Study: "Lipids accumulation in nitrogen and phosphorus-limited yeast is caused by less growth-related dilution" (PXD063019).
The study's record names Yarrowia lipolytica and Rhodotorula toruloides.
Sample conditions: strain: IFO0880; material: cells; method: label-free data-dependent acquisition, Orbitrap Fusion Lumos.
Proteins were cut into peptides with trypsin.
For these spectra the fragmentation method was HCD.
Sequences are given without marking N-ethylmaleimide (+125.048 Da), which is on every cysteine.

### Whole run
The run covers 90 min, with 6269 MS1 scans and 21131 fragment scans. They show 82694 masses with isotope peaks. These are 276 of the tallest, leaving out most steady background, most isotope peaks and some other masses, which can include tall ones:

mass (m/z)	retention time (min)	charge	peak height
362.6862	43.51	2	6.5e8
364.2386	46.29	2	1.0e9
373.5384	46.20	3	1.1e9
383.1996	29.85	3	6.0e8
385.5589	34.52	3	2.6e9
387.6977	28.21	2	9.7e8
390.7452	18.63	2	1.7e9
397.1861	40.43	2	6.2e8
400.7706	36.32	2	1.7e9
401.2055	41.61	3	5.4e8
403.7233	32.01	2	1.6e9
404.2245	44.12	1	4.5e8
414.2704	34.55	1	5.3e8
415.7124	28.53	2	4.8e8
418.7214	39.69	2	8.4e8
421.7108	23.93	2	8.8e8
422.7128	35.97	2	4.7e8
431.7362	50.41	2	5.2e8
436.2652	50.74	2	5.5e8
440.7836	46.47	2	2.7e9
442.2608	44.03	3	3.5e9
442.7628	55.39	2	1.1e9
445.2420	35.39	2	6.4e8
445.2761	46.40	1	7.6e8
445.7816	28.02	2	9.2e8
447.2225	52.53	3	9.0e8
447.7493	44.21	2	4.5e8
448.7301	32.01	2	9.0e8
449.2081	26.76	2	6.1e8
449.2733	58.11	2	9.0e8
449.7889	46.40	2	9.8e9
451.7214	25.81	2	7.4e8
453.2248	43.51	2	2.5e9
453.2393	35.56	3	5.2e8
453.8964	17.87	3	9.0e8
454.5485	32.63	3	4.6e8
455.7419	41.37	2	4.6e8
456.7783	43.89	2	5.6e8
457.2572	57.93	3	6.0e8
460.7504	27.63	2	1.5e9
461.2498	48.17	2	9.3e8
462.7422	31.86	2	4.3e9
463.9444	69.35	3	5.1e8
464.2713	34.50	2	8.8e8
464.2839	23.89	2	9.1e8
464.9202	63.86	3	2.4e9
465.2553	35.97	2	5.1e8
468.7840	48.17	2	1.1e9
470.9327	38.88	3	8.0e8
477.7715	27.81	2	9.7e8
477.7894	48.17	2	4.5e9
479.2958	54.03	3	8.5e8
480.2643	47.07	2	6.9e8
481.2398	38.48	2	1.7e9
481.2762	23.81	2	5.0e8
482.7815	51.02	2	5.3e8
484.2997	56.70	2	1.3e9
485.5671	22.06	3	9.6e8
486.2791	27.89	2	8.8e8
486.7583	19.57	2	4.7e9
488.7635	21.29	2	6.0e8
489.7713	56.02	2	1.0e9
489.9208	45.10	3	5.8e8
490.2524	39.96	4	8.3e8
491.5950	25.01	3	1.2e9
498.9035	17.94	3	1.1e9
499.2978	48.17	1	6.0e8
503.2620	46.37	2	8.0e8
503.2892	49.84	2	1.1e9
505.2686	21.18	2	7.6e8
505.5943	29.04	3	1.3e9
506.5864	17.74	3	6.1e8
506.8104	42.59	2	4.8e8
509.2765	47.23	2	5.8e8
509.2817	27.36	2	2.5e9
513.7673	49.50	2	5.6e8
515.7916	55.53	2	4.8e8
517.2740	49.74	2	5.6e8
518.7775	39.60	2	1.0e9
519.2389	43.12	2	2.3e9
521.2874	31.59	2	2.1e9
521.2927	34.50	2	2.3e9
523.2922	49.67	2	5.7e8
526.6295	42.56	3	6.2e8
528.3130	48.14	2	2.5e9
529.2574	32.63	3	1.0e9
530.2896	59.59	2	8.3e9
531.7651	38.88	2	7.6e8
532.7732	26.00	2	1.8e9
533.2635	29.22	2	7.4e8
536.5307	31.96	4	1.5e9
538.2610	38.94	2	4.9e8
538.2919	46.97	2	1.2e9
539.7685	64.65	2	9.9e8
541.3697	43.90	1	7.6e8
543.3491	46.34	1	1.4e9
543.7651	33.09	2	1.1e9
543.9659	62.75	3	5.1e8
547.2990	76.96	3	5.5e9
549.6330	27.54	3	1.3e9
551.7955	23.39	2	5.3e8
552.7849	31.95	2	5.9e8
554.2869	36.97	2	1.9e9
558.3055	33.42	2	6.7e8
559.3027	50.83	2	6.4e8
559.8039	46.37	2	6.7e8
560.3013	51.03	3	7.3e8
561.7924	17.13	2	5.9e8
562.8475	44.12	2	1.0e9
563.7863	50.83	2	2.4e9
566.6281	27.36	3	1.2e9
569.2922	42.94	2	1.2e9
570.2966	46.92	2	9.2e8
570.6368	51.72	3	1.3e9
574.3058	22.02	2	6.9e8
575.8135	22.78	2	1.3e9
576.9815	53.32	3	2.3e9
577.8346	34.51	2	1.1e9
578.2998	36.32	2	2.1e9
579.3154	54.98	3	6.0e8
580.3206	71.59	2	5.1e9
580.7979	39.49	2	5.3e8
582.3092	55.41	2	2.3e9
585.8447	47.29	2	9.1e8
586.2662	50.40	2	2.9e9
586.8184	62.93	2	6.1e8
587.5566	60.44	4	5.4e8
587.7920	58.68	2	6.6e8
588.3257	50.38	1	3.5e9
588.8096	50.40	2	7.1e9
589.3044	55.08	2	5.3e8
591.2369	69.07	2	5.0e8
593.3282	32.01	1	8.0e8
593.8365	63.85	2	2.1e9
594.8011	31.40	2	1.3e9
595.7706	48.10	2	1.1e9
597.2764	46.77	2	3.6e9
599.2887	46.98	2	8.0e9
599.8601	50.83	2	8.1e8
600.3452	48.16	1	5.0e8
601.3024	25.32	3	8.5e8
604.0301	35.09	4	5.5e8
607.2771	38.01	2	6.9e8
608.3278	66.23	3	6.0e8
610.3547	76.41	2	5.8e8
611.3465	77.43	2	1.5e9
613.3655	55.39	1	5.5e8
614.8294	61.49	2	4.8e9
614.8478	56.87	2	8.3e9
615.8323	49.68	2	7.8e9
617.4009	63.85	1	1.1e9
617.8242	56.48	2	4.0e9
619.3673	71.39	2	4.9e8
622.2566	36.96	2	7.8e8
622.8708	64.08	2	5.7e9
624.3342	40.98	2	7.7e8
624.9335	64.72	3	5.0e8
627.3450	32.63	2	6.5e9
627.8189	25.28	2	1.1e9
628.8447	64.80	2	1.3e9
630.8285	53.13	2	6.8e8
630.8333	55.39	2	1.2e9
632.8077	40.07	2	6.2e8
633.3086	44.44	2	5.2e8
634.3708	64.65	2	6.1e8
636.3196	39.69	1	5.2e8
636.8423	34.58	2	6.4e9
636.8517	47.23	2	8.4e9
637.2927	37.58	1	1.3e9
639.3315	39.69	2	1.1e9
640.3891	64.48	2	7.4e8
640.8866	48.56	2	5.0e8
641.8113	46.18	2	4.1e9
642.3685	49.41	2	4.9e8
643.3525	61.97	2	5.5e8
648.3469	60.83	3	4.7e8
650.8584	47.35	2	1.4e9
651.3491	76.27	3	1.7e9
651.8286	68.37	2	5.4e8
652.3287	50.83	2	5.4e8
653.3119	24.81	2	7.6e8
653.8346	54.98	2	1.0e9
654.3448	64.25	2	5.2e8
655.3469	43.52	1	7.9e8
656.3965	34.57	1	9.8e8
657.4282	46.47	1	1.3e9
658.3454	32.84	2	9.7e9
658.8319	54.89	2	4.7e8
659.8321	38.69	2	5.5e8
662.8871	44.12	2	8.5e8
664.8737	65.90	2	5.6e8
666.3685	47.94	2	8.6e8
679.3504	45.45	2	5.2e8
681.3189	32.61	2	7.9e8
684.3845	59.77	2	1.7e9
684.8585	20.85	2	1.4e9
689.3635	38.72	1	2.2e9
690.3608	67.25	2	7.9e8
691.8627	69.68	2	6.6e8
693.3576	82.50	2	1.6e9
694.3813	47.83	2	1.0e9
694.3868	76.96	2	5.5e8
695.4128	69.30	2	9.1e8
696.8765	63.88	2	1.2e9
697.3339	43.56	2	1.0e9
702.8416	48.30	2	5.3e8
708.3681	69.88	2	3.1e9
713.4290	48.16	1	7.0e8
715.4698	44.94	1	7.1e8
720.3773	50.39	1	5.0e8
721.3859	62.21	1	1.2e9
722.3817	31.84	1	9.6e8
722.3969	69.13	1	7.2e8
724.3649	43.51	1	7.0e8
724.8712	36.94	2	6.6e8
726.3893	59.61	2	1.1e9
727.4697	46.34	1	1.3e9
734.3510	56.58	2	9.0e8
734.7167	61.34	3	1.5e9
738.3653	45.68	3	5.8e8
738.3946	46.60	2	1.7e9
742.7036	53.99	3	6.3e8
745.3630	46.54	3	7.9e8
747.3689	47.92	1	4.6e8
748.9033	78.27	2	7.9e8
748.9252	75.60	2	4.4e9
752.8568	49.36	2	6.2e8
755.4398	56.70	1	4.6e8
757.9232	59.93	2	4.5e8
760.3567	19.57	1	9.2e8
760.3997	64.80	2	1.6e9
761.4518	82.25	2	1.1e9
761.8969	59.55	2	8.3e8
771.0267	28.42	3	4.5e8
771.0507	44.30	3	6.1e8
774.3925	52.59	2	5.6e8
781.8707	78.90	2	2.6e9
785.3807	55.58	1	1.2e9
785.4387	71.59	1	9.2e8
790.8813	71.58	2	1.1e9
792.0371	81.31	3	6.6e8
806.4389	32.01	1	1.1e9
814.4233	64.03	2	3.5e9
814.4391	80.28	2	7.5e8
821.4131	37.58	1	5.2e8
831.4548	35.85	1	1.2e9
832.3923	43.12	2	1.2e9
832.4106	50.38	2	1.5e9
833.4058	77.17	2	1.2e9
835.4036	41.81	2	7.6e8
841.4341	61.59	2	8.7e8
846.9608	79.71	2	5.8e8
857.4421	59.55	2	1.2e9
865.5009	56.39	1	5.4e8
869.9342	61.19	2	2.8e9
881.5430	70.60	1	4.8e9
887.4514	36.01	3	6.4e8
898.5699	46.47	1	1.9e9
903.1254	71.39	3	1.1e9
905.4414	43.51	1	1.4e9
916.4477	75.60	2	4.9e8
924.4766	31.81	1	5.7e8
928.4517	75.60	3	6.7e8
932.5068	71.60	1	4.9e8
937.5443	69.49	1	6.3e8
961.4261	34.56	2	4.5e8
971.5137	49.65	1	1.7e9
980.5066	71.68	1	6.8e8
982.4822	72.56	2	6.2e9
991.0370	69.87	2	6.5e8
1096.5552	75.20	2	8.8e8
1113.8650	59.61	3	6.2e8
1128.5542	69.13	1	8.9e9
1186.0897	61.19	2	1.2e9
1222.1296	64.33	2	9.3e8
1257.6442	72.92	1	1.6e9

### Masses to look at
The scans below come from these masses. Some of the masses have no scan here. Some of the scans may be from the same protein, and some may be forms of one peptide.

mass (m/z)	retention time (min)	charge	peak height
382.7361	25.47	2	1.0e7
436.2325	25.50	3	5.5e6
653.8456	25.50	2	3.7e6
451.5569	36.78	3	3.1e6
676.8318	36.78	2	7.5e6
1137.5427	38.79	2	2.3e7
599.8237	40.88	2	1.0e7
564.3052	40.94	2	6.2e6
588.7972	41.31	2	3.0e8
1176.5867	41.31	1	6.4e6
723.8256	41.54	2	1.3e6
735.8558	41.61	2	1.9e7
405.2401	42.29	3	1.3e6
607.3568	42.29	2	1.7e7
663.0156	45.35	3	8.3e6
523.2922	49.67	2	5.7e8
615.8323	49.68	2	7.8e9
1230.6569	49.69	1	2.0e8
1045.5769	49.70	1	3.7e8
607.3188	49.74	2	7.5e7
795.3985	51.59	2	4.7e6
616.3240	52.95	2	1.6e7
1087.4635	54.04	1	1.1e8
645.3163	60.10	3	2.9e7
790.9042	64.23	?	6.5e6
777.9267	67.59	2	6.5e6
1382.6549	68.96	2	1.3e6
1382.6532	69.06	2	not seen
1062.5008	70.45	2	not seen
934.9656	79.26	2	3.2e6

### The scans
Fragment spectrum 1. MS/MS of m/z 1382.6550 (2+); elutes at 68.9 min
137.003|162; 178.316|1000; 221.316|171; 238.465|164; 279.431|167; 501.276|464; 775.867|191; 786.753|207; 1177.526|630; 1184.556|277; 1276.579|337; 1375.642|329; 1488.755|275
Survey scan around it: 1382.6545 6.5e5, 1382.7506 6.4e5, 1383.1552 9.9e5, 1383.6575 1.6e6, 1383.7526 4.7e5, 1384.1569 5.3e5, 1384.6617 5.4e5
Best candidate: NMITGAAQM(ox)DGGIIVVSASDGQMPQTR, very low; NM(ox)ITGAAQMDGGIIVVSASDGQMPQTR, very low
From: Elongation factor Tu (FGENESH: predicted gene_8.421, A0A0K3CJK3), if the peptide is right
Fragments explained for the first candidate:
mz,ion
501.276,y4+
1177.526,y11+
1276.579,b13+
1375.642,y13+
1488.755,y14+

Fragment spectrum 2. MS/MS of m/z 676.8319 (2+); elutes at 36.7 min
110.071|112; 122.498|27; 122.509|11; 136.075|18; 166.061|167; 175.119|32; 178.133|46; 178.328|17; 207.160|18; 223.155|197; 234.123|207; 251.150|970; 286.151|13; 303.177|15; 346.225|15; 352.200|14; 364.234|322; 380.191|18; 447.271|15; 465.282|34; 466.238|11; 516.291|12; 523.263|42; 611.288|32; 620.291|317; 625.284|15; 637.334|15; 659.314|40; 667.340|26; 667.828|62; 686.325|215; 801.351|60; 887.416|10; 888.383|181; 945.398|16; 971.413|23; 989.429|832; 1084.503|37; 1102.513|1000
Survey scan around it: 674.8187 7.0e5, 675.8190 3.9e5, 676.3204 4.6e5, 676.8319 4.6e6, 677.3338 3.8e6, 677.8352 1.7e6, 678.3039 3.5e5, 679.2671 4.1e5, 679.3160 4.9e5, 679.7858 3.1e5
Best candidate: LHITSDYGYGAR, high
From: peptidylprolyl isomerase (AAT19DRAFT_13362, A0A061B4V9)
Peaks accounted for:
mz,ion
110.071,immonium H
136.075,immonium Y
175.119,y1+
223.155,a2+
251.150,b2+
286.151,y3-NH3+
303.177,y3+
346.225,b3-H2O+
352.200,HIT internal
364.234,b3+
447.271,b4-H2O+
465.282,b4+
466.238,y4+
523.263,y5+
611.288,y11-H2O++
620.291,y11++
667.340,b6+
667.828,prec-H2O++
686.325,y6+
801.351,y7+
887.416,b8+
888.383,y8+
971.413,y9-H2O+
989.429,y9+
1084.503,y10-H2O+
1102.513,y10+

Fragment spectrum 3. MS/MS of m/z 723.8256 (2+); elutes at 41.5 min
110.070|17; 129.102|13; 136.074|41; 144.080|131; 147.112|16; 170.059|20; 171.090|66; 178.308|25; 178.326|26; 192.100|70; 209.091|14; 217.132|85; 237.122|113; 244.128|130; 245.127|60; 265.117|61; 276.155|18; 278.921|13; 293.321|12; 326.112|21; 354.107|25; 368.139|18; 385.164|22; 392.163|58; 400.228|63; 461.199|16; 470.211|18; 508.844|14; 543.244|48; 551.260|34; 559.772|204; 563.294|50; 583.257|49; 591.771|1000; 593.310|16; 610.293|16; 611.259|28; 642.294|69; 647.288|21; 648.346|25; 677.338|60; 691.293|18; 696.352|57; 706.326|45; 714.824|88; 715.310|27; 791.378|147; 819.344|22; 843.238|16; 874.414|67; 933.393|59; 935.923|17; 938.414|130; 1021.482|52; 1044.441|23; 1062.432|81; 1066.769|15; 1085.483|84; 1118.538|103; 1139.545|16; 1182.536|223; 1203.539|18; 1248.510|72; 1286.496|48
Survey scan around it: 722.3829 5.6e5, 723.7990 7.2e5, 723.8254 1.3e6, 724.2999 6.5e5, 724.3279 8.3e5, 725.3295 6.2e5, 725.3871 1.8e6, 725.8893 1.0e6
Best candidate: YTPFM(ox)NNYRPQ, high
From: Elongation factor Tu (FGENESH: predicted gene_8.421, A0A0K3CJK3)
Peaks accounted for:
mz,ion
136.074,immonium Y
217.132,PF-CO internal
237.122,a2+
244.128,y2+
245.127,PF internal
265.117,b2+
392.163,PFM(ox) internal
400.228,y3+
461.199,y7-NH3++
543.244,y8++
559.772,y9-CH4SO++
563.294,y4+
583.257,y9-NH3++
591.771,y9++
610.293,y10-CH4SO++
642.294,y10++
677.338,y5+
714.824,prec-H2O++
715.310,prec-NH3++
791.378,y6+
874.414,y7-CH4SO+
938.414,y7+
1021.482,y8-CH4SO+
1085.483,y8+
1118.538,y9-CH4SO+
1182.536,y9+

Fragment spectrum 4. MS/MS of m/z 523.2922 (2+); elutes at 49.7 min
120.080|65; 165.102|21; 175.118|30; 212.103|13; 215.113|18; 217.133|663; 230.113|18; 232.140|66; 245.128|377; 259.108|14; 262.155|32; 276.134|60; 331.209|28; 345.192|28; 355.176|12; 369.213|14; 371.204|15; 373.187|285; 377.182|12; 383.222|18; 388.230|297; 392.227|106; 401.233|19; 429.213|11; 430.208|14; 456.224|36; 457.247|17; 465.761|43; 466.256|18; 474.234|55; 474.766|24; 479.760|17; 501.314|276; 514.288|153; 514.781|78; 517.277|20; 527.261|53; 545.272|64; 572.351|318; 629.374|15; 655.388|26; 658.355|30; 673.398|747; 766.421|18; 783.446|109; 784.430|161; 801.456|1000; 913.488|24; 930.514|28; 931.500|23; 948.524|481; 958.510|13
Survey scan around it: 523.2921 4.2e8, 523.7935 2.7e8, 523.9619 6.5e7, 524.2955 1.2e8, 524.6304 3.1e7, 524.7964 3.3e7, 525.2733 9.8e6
Best candidate: PFQTAIGVGR, high
From: peptidylprolyl isomerase (AAT19DRAFT_13362, A0A061B4V9)
Peaks accounted for:
mz,ion
120.080,immonium F
175.118,y1+
212.103,QT-H2O internal
215.113,y2-NH3+
217.133,a2+
230.113,QT internal
232.140,y2+
245.128,b2+
276.134,FQ internal
331.209,y3+
345.192,a3+
355.176,b3-H2O+
371.204,y4-NH3+
373.187,b3+
377.182,FQT internal
388.230,y4+
392.227,y8-H2O++
401.233,y8++
456.224,b4-H2O+
465.761,y9-H2O++
466.256,y9-NH3++
474.234,b4+
474.766,y9++
501.314,y5+
514.288,prec-H2O++
514.781,prec-NH3++
517.277,a5+
527.261,b5-H2O+
545.272,b5+
572.351,y6+
655.388,y7-H2O+
658.355,b6+
673.398,y7+
783.446,y8-H2O+
784.430,y8-NH3+
801.456,y8+
930.514,y9-H2O+
931.500,y9-NH3+
948.524,y9+

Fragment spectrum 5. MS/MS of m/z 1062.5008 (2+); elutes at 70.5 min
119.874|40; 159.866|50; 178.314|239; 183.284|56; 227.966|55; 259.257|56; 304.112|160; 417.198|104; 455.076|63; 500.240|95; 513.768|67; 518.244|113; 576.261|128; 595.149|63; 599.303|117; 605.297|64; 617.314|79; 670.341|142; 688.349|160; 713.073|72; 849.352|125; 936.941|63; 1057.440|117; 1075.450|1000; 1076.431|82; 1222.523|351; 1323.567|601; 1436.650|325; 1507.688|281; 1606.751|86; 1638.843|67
Best candidate: TSDITVAITFPEGTDNADEK, high
From: Elongation factor Tu (FGENESH: predicted gene_8.421, A0A0K3CJK3)
Peaks accounted for:
mz,ion
304.112,b3+
417.198,b4+
518.244,b5+
576.261,y5+
599.303,b6-H2O+
617.314,b6+
670.341,b7-H2O+
688.349,b7+
849.352,y8+
1057.440,y10-H2O+
1075.450,y10+
1222.523,y11+
1323.567,y12+
1436.650,y13+
1507.688,y14+
1606.751,y15+

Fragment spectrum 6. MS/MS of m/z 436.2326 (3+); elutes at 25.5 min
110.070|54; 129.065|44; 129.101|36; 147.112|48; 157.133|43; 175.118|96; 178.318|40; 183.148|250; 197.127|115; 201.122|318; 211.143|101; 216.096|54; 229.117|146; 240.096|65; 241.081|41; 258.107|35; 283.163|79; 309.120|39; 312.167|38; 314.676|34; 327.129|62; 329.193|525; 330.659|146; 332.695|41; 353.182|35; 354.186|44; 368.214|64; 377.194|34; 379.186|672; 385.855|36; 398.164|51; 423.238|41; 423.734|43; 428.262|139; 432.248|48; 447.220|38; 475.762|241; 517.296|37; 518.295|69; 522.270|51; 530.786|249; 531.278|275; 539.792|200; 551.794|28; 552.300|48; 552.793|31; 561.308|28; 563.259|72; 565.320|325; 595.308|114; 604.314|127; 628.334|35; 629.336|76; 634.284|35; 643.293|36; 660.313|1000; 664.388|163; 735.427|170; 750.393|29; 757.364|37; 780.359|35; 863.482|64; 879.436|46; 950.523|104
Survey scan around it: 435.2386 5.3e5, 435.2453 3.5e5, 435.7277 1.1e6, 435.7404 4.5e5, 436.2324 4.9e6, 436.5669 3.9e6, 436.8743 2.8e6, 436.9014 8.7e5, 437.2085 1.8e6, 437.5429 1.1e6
Best candidate: VEQSQAVHVPGR, high
From: Uncharacterized protein (FGENESH: predicted gene_14.201, A0A0K3CQR2)
Peaks accounted for:
mz,ion
110.070,immonium H
175.118,y1+
197.127,VP internal
201.122,a2+
216.096,QS internal
229.117,b2+
240.096,EQ-H2O internal
258.107,EQ internal
283.163,y5++
312.167,y3-NH3+
329.193,y3+
332.695,y6++
368.214,y7++
423.734,y8-NH3++
428.262,y4+
432.248,y8++
475.762,y9++
530.786,y10-H2O++
531.278,y10-NH3++
539.792,y10++
565.320,y5+
595.308,y11-H2O++
604.314,y11++
643.293,b6+
664.388,y6+
735.427,y7+
863.482,y8+
879.436,b8+
950.523,y9+

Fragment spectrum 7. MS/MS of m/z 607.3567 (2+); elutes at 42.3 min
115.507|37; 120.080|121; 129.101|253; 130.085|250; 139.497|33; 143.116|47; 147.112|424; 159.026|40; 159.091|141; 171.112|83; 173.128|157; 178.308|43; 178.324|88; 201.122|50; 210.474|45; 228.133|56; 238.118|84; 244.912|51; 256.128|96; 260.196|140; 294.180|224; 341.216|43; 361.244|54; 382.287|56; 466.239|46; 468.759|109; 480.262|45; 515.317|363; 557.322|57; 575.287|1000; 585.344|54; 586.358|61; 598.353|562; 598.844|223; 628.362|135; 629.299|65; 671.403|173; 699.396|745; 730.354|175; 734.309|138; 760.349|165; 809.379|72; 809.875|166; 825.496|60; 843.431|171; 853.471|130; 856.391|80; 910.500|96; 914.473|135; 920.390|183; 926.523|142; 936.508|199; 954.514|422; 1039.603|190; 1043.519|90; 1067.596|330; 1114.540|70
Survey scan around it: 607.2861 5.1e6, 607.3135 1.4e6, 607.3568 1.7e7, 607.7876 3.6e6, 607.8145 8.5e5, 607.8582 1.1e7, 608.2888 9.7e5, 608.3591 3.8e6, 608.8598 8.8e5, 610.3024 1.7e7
Best candidate: RGMVIAAPGTIK, high
From: Elongation factor Tu (FGENESH: predicted gene_8.421, A0A0K3CJK3)
Peaks accounted for:
mz,ion
129.101,y1-H2O+
130.085,y1-NH3+
147.112,y1+
238.118,PGT-H2O internal
256.128,PGT internal
260.196,y2+
361.244,y3+
468.759,b10-H2O++
515.317,y5+
557.322,b5+
586.358,y6+
598.353,prec-H2O++
598.844,prec-NH3++
628.362,b6+
671.403,a7+
699.396,b7+
853.471,b9+
926.523,a10+
936.508,b10-H2O+
954.514,b10+
1039.603,y11-H2O+
1067.596,b11+

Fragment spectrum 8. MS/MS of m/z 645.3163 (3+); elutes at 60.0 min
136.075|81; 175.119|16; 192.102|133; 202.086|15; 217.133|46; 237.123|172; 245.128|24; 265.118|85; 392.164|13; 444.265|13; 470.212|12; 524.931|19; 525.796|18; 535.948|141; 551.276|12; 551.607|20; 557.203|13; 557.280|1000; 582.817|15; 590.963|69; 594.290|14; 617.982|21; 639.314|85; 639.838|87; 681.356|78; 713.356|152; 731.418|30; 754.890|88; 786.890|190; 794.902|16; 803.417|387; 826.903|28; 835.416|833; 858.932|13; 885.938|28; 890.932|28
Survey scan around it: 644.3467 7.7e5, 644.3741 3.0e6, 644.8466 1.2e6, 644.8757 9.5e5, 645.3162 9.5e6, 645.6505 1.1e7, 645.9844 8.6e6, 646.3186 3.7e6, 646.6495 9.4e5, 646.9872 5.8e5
Compared with scan 3, this peptide measures about 487.29 Da heavier. Recurring here: that scan's b2+. Moved by the same mass, divided by the ion's charge: scan 3's y2+ to 731.418 (y6+ here), y8++ to 786.890 (y12++ here), y9++ to 835.416 (y13++ here), y10++ to 885.938 (y14++ here).
Best candidate: YTPFM(ox)NNYRPQLFAR, high
From: Elongation factor Tu (FGENESH: predicted gene_8.421, A0A0K3CJK3)
Peaks accounted for:
mz,ion
136.075,immonium Y
175.119,y1+
217.133,PF-CO internal
237.123,a2+
245.128,PF internal
265.118,b2+
392.164,PFM(ox) internal
444.265,y7++
524.931,y12+++
525.796,y8++
557.280,y13+++
582.817,y9++
590.963,y14+++
639.314,prec-H2O+++
639.838,y10++
681.356,y11-CH4SO++
713.356,y11++
731.418,y6+
754.890,y12-CH4SO++
786.890,y12++
803.417,y13-CH4SO++
826.903,y13-NH3++
835.416,y13++
885.938,y14++

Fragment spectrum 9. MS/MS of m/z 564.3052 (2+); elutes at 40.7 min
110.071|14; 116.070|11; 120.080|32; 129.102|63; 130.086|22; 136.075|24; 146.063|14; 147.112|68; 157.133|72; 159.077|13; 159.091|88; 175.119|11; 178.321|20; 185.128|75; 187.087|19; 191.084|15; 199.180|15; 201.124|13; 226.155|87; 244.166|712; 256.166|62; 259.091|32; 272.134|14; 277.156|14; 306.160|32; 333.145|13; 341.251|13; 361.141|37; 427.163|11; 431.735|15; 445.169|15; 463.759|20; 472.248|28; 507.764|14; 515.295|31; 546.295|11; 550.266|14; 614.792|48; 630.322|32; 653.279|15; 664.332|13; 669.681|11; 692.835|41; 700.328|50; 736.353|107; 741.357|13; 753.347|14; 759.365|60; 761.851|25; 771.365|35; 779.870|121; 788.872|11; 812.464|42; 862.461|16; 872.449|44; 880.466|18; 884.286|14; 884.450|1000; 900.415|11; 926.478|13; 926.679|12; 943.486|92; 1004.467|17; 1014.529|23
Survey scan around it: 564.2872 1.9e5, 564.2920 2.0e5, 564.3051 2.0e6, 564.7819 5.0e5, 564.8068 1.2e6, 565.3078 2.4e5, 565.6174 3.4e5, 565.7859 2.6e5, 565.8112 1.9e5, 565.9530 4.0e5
Best candidate: LAALEDRDPK, high
From: Elongation factor Tu (FGENESH: predicted gene_8.421, A0A0K3CJK3)
Peaks accounted for:
mz,ion
129.102,y1-H2O+
130.086,y1-NH3+
147.112,y1+
157.133,a2+
185.128,b2+
226.155,y2-H2O+
244.166,y2+
256.166,b3+
272.134,DR internal
472.248,y8++
507.764,y9++
515.295,y4+
630.322,y5+
741.357,y6-H2O+
759.365,y6+
872.449,y7+
884.450,b8+
943.486,y8+
1014.529,y9+

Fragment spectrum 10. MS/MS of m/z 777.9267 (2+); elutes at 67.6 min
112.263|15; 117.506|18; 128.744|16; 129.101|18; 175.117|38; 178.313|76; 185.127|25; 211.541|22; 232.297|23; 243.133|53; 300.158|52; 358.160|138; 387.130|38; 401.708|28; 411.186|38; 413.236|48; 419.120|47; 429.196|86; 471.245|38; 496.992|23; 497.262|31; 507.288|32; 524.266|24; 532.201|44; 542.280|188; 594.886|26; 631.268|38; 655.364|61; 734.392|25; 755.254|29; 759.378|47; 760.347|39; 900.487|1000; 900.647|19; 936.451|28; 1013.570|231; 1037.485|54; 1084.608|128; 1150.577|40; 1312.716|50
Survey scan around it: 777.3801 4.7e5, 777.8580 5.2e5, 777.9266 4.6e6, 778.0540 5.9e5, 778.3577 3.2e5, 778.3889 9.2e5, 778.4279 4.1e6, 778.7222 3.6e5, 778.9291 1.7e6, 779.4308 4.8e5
Best candidate: IEDLALPSQAASALR, fairly high
From: BY PROTMAP: gi|342319798|gb|EGU11744.1| putative Phosphoribosylglycinamide formyltransferase [Rhodotorula glutinis ATCC 204091] (FGENESH: predicted gene_4.78, A0A0K3CGY1)
Peaks accounted for:
mz,ion
175.117,y1+
185.127,LA internal
243.133,b2+
358.160,b3+
413.236,DLAL internal
429.196,EDLA internal
471.245,b4+
507.288,y10++
524.266,b5-H2O+
542.280,b5+
655.364,b6+
900.487,y9+
1013.570,y10+
1084.608,y11+
1312.716,y13+

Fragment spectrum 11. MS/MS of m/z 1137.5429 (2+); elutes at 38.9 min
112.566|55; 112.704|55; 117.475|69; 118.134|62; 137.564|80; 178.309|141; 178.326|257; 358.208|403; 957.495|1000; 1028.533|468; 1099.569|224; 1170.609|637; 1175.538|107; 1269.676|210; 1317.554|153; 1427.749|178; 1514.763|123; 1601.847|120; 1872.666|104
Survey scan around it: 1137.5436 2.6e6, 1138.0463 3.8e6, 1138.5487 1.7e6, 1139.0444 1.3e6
Best candidate: EDVGGGSASSSAVAAAPQSSSLPNK, fairly high
From: Uncharacterized protein (FGENESH: predicted gene_14.201, A0A0K3CQR2)
Peaks accounted for:
mz,ion
358.208,y3+
957.495,y9+
1028.533,y10+
1099.569,y11+
1170.609,y12+
1269.676,y13+
1427.749,y15+
1514.763,y16+

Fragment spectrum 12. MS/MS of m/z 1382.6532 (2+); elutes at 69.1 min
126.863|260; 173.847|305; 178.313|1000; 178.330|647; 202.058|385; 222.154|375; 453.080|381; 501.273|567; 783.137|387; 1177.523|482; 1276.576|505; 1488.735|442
Best candidate: NMITGAAQM(ox)DGGIIVVSASDGQMPQTR, very low; NM(ox)ITGAAQMDGGIIVVSASDGQMPQTR, very low
From: Elongation factor Tu (FGENESH: predicted gene_8.421, A0A0K3CJK3), if the peptide is right
Fragments explained for the first candidate:
mz,ion
501.273,y4+
1177.523,y11+
1276.576,b13+
1488.735,b15+

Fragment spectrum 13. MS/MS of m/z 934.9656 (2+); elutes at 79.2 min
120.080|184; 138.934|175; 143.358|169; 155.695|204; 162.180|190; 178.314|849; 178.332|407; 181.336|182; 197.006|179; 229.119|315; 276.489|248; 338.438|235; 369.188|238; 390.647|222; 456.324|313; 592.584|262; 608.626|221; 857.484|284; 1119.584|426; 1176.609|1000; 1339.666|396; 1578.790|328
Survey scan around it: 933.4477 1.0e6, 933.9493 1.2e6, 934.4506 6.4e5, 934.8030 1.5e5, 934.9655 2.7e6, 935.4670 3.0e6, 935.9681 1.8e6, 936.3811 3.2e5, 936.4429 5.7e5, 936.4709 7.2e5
Best candidate: DLLSTYGFDGENTPIVK, fairly high
From: Elongation factor Tu (FGENESH: predicted gene_8.421, A0A0K3CJK3)
Peaks accounted for:
mz,ion
120.080,immonium F
229.119,b2+
456.324,y4+
857.484,y8+
1119.584,y10+
1176.609,y11+
1339.666,y12+

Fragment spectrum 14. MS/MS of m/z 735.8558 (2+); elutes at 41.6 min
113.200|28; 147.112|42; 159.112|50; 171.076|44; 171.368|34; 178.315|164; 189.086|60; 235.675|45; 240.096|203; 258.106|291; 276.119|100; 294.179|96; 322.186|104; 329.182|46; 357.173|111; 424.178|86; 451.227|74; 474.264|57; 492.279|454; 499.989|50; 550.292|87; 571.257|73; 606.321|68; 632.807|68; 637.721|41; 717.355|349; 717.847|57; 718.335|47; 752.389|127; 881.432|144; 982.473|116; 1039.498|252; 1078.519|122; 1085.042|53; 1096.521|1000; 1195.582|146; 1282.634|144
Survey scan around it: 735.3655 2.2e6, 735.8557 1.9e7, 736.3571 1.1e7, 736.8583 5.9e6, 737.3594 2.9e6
Best candidate: STSVGGTETTVEFR, high
From: Origin recognition complex subunit 1 (FGENESH: predicted gene_7.103, A0A0K3CGZ0)
Peaks accounted for:
mz,ion
171.076,b2-H2O+
189.086,b2+
258.106,b3-H2O+
276.119,b3+
322.186,y2+
357.173,b4-H2O+
451.227,y3+
550.292,y4+
632.807,y12-H2O++
752.389,y6+
881.432,y7+
982.473,y8+
1039.498,y9+
1078.519,y10-H2O+
1096.521,y10+
1195.582,y11+
1282.634,y12+

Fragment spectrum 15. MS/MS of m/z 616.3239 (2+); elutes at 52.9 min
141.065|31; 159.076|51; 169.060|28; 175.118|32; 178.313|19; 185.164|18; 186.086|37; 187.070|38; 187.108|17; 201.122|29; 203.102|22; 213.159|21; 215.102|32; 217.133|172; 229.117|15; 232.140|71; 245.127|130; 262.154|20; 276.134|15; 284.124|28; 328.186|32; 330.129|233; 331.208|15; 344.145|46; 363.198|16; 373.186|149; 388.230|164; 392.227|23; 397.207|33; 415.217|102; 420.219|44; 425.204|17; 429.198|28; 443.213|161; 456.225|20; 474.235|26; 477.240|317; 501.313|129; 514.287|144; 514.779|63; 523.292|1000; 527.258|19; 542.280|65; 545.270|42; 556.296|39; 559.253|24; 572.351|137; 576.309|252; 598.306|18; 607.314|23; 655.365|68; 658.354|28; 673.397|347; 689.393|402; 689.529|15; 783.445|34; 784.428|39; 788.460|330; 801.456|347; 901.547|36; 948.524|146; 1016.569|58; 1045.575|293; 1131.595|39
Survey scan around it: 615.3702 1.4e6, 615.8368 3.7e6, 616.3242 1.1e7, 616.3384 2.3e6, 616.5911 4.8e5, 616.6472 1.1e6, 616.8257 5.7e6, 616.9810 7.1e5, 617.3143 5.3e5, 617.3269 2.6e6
Against scan 4, the neutral mass is about 186.06 Da heavier. The peaks in common include scan 4's y2+, y3+, y4+, y5+, y6+, y7+, y8+ and y9+. Shifted by that mass: scan 4's b3+ to 559.253 (b5+ here).
Best candidate: GQ(deam)PFQTAIGVGR, high
From: peptidylprolyl isomerase (AAT19DRAFT_13362, A0A061B4V9)
Peaks accounted for:
mz,ion
159.076,a2+
169.060,b2-H2O+
175.118,y1+
187.070,b2+
217.133,PF-CO internal
232.140,y2+
245.127,PF internal
276.134,FQ internal
284.124,b3+
331.208,y3+
373.186,PFQ internal
388.230,y4+
392.227,y8-H2O++
474.235,PFQT internal
501.313,y5+
514.287,y10-H2O++
514.779,y10-NH3++
523.292,y10++
545.270,PFQTA internal
559.253,b5+
572.351,y6+
607.314,prec-H2O++
658.354,PFQTAI internal
673.397,y7+
783.445,y8-H2O+
784.428,y8-NH3+
801.456,y8+
948.524,y9+
1045.575,y10+

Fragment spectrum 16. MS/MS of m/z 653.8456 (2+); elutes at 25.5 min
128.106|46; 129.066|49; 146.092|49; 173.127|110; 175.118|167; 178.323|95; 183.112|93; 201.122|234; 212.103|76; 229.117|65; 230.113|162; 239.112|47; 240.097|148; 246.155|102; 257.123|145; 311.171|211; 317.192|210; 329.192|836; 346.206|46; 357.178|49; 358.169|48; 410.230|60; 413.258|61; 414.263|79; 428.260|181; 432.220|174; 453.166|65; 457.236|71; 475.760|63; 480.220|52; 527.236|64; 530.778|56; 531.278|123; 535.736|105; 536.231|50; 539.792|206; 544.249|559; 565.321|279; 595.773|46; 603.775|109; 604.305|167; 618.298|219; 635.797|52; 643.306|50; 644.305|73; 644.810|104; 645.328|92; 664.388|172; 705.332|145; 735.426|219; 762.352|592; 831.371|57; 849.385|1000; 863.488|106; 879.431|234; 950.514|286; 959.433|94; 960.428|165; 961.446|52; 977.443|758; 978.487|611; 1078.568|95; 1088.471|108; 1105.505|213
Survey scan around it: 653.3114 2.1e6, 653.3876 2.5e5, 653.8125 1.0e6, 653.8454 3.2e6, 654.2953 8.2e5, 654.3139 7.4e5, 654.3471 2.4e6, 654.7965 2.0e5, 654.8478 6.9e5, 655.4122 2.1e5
Same neutral mass as scan 6, in a different charge state and at about the same time. The peaks in common include scan 6's y5+, y6+, y7+, y8+, y9+, y9++, y10++ and y11++.
Best candidate: VEQSQAVHVPGR, high
From: Uncharacterized protein (FGENESH: predicted gene_14.201, A0A0K3CQR2)
Peaks accounted for:
mz,ion
175.118,y1+
201.122,a2+
229.117,b2+
329.192,y3+
357.178,b3+
428.260,y4+
475.760,y9++
530.778,y10-H2O++
531.278,y10-NH3++
539.792,y10++
565.321,y5+
604.305,y11++
643.306,b6+
645.328,prec-NH3++
664.388,y6+
735.426,y7+
863.488,y8+
879.431,b8+
950.514,y9+
978.487,b9+
1078.568,y10+
Likely also present: VTQQSGSWDAAR, 2+, precursor 653.31. Ions: y2+ 246.155, y3+ 317.192, y4+ 432.220, b4+ 457.236, y5+ 618.298, y6+ 705.332, y7+ 762.352, y8+ 849.385, y9+ 977.443, y10+ 1105.505

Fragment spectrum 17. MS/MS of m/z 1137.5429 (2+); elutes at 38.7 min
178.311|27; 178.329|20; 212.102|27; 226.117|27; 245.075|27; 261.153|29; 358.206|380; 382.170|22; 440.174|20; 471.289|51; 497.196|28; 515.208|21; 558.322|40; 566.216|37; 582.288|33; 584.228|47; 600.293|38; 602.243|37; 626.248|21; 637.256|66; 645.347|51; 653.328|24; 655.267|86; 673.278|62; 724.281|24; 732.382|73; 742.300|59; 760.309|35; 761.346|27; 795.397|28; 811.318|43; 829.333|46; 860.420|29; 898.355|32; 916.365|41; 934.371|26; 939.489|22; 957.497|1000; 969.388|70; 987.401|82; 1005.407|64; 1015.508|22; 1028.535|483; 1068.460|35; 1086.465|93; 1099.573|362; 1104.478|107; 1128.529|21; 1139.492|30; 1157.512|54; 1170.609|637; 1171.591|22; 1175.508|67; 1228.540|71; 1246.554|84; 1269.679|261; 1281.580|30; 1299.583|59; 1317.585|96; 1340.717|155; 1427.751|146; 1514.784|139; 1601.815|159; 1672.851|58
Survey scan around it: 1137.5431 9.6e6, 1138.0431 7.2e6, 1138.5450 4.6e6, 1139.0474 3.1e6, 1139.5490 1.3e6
The same precursor as scan 11 and at about the same time. Shared peaks include scan 11's y3+, y9+, y10+, y11+, y12+, y13+, y15+ and y16+.
Best candidate: EDVGGGSASSSAVAAAPQSSSLPNK, high
From: Uncharacterized protein (FGENESH: predicted gene_14.201, A0A0K3CQR2)
Peaks accounted for:
mz,ion
212.102,PN internal
226.117,PQ internal
245.075,b2+
261.153,y2+
358.206,y3+
440.174,b5-H2O+
471.289,y4+
497.196,b6-H2O+
515.208,b6+
558.322,y5+
584.228,b7-H2O+
600.293,PQSSSL internal
602.243,b7+
645.347,y6+
655.267,b8-H2O+
673.278,b8+
732.382,y7+
742.300,b9-H2O+
760.309,b9+
829.333,b10-H2O+
916.365,b11-H2O+
934.371,b11+
939.489,y9-H2O+
957.497,y9+
987.401,b12-H2O+
1005.407,b12+
1015.508,y23++
1028.535,y10+
1086.465,b13-H2O+
1099.573,y11+
1104.478,b13+
1128.529,prec-H2O++
1157.512,b14-H2O+
1170.609,y12+
1175.508,b14+
1228.540,b15-H2O+
1246.554,b15+
1269.679,y13+
1299.583,b16-H2O+
1317.585,b16+
1340.717,y14+
1427.751,y15+
1514.784,y16+
1601.815,y17+
1672.851,y18+

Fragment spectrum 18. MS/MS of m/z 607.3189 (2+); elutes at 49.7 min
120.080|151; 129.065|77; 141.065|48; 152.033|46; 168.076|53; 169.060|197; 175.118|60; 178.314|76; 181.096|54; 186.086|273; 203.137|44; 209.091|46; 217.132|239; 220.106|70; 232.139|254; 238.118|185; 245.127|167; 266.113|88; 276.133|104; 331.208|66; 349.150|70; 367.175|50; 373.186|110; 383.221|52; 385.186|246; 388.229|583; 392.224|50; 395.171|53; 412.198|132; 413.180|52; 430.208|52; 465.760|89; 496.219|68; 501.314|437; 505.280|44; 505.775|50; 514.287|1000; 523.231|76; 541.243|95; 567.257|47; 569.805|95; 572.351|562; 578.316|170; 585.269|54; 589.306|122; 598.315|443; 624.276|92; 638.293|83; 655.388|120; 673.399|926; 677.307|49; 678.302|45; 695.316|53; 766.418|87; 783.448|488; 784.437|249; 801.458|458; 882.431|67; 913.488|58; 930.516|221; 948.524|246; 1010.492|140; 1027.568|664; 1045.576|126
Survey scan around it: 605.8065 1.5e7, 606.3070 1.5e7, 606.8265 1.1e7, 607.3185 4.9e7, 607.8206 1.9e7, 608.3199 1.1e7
Compared with scan 15, this peptide measures about 18.01 Da lighter. Recurring here: that scan's y3+, y4+, y5+, y6+, y7+, y8+, y9+ and y10+. Shifted by that mass: that scan's b2+ to 169.060, b3+ to 266.113, b5+ to 541.243.
Best candidate: GQ(-nh3)PFQTAIGVGR, medium
From: peptidylprolyl isomerase (AAT19DRAFT_13362, A0A061B4V9), if the peptide is right
Peaks accounted for:
mz,ion
120.080,immonium F
141.065,a2+
152.033,b2-NH3+
169.060,b2+
175.118,y1+
181.096,Q(-nh3)P-CO internal
209.091,Q(-nh3)P internal
217.132,PF-CO internal
232.139,y2+
238.118,a3+
245.127,PF internal
266.113,b3+
276.133,FQ internal
331.208,y3+
373.186,PFQ internal
385.186,a4+
388.229,y4+
392.224,y8-H2O++
395.171,b4-H2O+
413.180,b4+
465.760,y9-H2O++
501.314,y5+
514.287,y10-H2O++
523.231,b5-H2O+
541.243,b5+
569.805,y11-H2O++
572.351,y6+
598.315,prec-H2O++
624.276,b6-H2O+
655.388,y7-H2O+
673.399,y7+
695.316,b7-H2O+
783.448,y8-H2O+
784.437,y8-NH3+
801.458,y8+
930.516,y9-H2O+
948.524,y9+
1027.568,y10-H2O+
1045.576,y10+

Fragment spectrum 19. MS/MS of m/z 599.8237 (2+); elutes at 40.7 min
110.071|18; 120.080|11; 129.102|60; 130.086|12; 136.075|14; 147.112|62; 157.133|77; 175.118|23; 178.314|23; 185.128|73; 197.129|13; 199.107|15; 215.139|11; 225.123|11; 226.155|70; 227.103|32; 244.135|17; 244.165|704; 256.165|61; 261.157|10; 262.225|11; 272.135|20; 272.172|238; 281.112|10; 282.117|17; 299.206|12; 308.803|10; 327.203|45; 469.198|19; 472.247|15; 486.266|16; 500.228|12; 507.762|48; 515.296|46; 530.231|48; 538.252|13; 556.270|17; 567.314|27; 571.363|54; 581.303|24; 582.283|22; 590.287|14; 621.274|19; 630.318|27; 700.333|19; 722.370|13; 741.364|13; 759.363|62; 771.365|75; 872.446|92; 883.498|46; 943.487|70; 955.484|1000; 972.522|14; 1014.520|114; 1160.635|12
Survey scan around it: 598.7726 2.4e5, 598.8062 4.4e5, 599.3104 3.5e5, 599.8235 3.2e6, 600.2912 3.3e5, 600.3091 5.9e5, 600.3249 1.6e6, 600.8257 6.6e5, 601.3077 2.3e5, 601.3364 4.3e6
Compared with scan 9, the neutral mass is about 71.04 Da heavier. Recurring here: that scan's y4+, y5+, y6+, y7+, y8+, y8++, y9+ and y9++. Moved by the same mass: scan 9's b2+ to 256.165 (b3+ here), b3+ to 327.203 (b4+ here), b8+ to 955.484 (b9+ here).
Best candidate: ALAALEDRDPK, high
From: Elongation factor Tu (FGENESH: predicted gene_8.421, A0A0K3CJK3)
Peaks accounted for:
mz,ion
129.102,y1-H2O+
130.086,y1-NH3+
147.112,y1+
157.133,a2+
185.128,b2+
226.155,y2-H2O+
244.165,y2+
256.165,b3+
272.135,DR internal
299.206,a4+
327.203,b4+
472.247,y8++
507.762,y9++
515.296,y4+
630.318,y5+
759.363,y6+
872.446,y7+
943.487,y8+
955.484,b9+
1014.520,y9+

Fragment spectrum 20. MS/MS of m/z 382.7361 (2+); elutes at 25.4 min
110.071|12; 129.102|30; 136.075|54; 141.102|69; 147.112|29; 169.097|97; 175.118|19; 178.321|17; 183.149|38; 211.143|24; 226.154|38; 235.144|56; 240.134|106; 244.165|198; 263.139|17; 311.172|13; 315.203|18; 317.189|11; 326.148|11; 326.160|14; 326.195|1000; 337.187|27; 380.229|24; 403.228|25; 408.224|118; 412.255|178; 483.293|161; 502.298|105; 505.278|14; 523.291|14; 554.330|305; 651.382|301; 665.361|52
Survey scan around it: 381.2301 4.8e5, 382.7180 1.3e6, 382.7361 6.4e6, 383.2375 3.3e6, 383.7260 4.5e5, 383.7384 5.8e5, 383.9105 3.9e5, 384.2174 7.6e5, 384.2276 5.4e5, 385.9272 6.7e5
Best candidate: IPAAPAPK, high
From: Uncharacterized protein (FGENESH: predicted gene_14.201, A0A0K3CQR2)
Peaks accounted for:
mz,ion
129.102,y1-H2O+
141.102,PA-CO internal
147.112,y1+
169.097,PA internal
183.149,a2+
211.143,b2+
226.154,y2-H2O+
240.134,PAA internal
244.165,y2+
311.172,AAPA internal
315.203,y3+
326.195,y7++
337.187,PAAP internal
408.224,PAAPA internal
412.255,y4+
483.293,y5+
505.278,PAAPAP internal
554.330,y6+
651.382,y7+

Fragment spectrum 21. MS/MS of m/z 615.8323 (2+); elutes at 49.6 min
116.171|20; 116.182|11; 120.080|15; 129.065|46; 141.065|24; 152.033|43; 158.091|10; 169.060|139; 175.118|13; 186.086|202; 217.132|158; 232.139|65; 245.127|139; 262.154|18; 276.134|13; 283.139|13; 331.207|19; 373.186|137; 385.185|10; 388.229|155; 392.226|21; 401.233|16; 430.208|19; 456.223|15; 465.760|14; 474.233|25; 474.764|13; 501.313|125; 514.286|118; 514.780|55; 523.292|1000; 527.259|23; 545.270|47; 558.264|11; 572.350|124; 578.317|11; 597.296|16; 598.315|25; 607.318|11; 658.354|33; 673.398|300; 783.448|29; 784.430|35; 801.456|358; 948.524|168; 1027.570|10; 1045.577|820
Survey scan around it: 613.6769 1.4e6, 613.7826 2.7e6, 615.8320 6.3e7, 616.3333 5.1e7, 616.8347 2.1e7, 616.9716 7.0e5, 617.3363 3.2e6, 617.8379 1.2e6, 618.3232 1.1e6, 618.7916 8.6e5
Compared with scan 15, this peptide measures about 0.98 Da lighter. Shared peaks include scan 15's y4+, y5+, y6+, y7+, y8+, y9+, y10+ and y10++. Moved by the same mass: scan 15's b2+ to 186.086, b3+ to 283.139, b5+ to 558.264.
Best candidate: GQPFQTAIGVGR, high
From: peptidylprolyl isomerase (AAT19DRAFT_13362, A0A061B4V9)
Peaks accounted for:
mz,ion
120.080,immonium F
158.091,a2+
169.060,b2-NH3+
175.118,y1+
186.086,b2+
217.132,PF-CO internal
232.139,y2+
245.127,PF internal
276.134,FQ internal
283.139,b3+
331.207,y3+
373.186,QPF internal
388.229,y4+
392.226,y8-H2O++
401.233,y8++
430.208,b4+
465.760,y9-H2O++
474.233,PFQT internal
474.764,y9++
501.313,y5+
514.286,y10-H2O++
514.780,y10-NH3++
523.292,y10++
545.270,PFQTA internal
558.264,b5+
572.350,y6+
578.317,y11-H2O++
607.318,prec-NH3++
658.354,PFQTAI internal
673.398,y7+
783.448,y8-H2O+
784.430,y8-NH3+
801.456,y8+
948.524,y9+
1027.570,y10-H2O+
1045.577,y10+

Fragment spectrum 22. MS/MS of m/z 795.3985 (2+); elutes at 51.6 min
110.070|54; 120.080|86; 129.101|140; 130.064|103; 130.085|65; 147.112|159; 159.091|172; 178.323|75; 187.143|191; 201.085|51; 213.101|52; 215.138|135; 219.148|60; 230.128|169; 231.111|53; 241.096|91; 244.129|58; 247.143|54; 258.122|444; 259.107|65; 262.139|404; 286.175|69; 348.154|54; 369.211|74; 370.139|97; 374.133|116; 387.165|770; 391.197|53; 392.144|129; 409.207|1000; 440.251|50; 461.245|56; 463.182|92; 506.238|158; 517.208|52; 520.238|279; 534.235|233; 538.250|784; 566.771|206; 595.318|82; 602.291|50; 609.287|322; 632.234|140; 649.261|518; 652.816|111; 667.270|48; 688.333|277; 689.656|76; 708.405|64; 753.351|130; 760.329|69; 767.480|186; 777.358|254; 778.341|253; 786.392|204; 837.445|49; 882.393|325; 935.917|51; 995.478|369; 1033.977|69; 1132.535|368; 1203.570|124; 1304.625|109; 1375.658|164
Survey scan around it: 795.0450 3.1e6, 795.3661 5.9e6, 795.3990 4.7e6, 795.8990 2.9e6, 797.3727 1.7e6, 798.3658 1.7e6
Best candidate: TIATAHLEYETANR, high
From: Elongation factor Tu (FGENESH: predicted gene_8.421, A0A0K3CJK3)
Peaks accounted for:
mz,ion
110.070,immonium H
187.143,a2+
215.138,b2+
244.129,ATA internal
286.175,b3+
369.211,b4-H2O+
440.251,b5-H2O+
461.245,y4+
566.771,y9++
595.318,b6+
602.291,y10++
652.816,y11++
688.333,y12++
708.405,b7+
753.351,y6+
786.392,prec-H2O++
837.445,b8+
882.393,y7+
995.478,y8+
1132.535,y9+
1203.570,y10+
1304.625,y11+
1375.658,y12+

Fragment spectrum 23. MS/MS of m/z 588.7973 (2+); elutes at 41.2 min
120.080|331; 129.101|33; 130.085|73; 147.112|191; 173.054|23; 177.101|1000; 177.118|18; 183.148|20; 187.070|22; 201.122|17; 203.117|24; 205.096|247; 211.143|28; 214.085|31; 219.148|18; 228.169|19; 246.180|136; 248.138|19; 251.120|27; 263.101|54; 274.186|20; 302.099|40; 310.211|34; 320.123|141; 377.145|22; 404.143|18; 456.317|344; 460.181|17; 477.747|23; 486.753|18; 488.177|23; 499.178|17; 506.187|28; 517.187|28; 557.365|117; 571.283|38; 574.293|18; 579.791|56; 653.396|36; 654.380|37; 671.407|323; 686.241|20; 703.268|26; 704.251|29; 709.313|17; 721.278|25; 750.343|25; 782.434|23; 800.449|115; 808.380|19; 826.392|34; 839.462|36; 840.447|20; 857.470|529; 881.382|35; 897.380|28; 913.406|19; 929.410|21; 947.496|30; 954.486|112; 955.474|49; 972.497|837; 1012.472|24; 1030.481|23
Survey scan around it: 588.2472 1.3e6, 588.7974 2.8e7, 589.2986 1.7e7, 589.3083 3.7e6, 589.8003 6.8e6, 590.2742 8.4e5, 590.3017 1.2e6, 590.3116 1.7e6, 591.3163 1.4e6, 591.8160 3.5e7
Best candidate: GFDGENTPIVK, high
From: Elongation factor Tu (FGENESH: predicted gene_8.421, A0A0K3CJK3)
Peaks accounted for:
mz,ion
120.080,immonium F
129.101,y1-H2O+
130.085,y1-NH3+
147.112,y1+
173.054,DG internal
177.101,a2+
183.148,PI-CO internal
187.070,GE internal
205.096,b2+
211.143,PI internal
228.169,y2-H2O+
246.180,y2+
263.101,FD internal
302.099,DGE internal
310.211,PIV internal
320.123,b3+
377.145,b4+
456.317,y4+
477.747,y9-H2O++
486.753,y9++
488.177,b5-H2O+
506.187,b5+
557.365,y5+
579.791,prec-H2O++
653.396,y6-H2O+
654.380,y6-NH3+
671.407,y6+
703.268,b7-H2O+
704.251,b7-NH3+
721.278,b7+
782.434,y7-H2O+
800.449,y7+
839.462,y8-H2O+
840.447,y8-NH3+
857.470,y8+
913.406,b9-H2O+
954.486,y9-H2O+
955.474,y9-NH3+
972.497,y9+
1012.472,b10-H2O+
1030.481,b10+

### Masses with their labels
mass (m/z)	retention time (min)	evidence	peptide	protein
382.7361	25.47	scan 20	IPAAPAPK	Uncharacterized protein (A0A0K3CQR2)
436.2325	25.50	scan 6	VEQSQAVHVPGR	Uncharacterized protein (A0A0K3CQR2)
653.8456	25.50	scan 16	VEQSQAVHVPGR	Uncharacterized protein (A0A0K3CQR2)
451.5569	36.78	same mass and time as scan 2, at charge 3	LHITSDYGYGAR	peptidylprolyl isomerase (A0A061B4V9)
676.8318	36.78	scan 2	LHITSDYGYGAR	peptidylprolyl isomerase (A0A061B4V9)
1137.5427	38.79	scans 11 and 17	EDVGGGSASSSAVAAAPQSSSLPNK	Uncharacterized protein (A0A0K3CQR2)
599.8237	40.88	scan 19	ALAALEDRDPK	Elongation factor Tu (A0A0K3CJK3)
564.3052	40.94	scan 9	LAALEDRDPK	Elongation factor Tu (A0A0K3CJK3)
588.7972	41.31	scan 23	GFDGENTPIVK	Elongation factor Tu (A0A0K3CJK3)
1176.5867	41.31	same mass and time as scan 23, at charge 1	GFDGENTPIVK	Elongation factor Tu (A0A0K3CJK3)
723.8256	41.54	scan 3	YTPFM(ox)NNYRPQ	Elongation factor Tu (A0A0K3CJK3)
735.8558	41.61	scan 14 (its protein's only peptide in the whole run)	STSVGGTETTVEFR	Origin recognition complex subunit 1 (A0A0K3CGZ0) (rests on one peptide)
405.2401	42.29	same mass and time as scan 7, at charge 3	RGMVIAAPGTIK	Elongation factor Tu (A0A0K3CJK3)
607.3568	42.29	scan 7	RGMVIAAPGTIK	Elongation factor Tu (A0A0K3CJK3)
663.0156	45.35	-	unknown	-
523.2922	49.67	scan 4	PFQTAIGVGR	peptidylprolyl isomerase (A0A061B4V9)
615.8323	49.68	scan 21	GQPFQTAIGVGR	peptidylprolyl isomerase (A0A061B4V9)
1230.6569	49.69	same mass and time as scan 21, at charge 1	GQPFQTAIGVGR	peptidylprolyl isomerase (A0A061B4V9)
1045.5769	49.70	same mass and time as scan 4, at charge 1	PFQTAIGVGR	peptidylprolyl isomerase (A0A061B4V9)
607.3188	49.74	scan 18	GQ(-nh3)PFQTAIGVGR (uncertain)	peptidylprolyl isomerase (A0A061B4V9), if the peptide is right
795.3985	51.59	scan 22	TIATAHLEYETANR	Elongation factor Tu (A0A0K3CJK3)
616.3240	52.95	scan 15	GQ(deam)PFQTAIGVGR	peptidylprolyl isomerase (A0A061B4V9)
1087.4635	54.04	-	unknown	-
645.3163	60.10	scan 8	YTPFM(ox)NNYRPQLFAR	Elongation factor Tu (A0A0K3CJK3)
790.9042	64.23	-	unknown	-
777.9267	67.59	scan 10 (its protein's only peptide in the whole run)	IEDLALPSQAASALR	BY PROTMAP: gi|342319798|gb|EGU11744.1| putative Phosphoribosylglycinamide formyltransferase [Rhodotorula glutinis ATCC 204091] (A0A0K3CGY1) (rests on one peptide)
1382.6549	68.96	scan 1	NMITGAAQM(ox)DGGIIVVSASDGQMPQTR (only a guess)	Elongation factor Tu (A0A0K3CJK3), if the peptide is right
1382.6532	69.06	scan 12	NMITGAAQM(ox)DGGIIVVSASDGQMPQTR (only a guess)	Elongation factor Tu (A0A0K3CJK3), if the peptide is right
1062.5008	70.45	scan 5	TSDITVAITFPEGTDNADEK	Elongation factor Tu (A0A0K3CJK3)
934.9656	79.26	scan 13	DLLSTYGFDGENTPIVK	Elongation factor Tu (A0A0K3CJK3)

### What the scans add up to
- Scans 2, 4, 15 and 21: 3 peptides of peptidylprolyl isomerase (AAT19DRAFT_13362, A0A061B4V9). These scans cover residues 45-56 and 76-87 of its 109 residues. Scan 18 may belong here too.
- Scans 3, 5, 7, 8, 9, 13, 19, 22 and 23: 9 peptides of Elongation factor Tu (FGENESH: predicted gene_8.421, A0A0K3CJK3). These scans cover residues 125-138, 219-235, 238-248, 354-365 and 385-419 of its 464 residues. Scans 1 and 12 may belong here too.
- Scans 6, 11, 16, 17 and 20: 3 peptides of Uncharacterized protein (FGENESH: predicted gene_14.201, A0A0K3CQR2). These scans cover residues 584-595, 1126-1133 and 1650-1674 of its 1922 residues.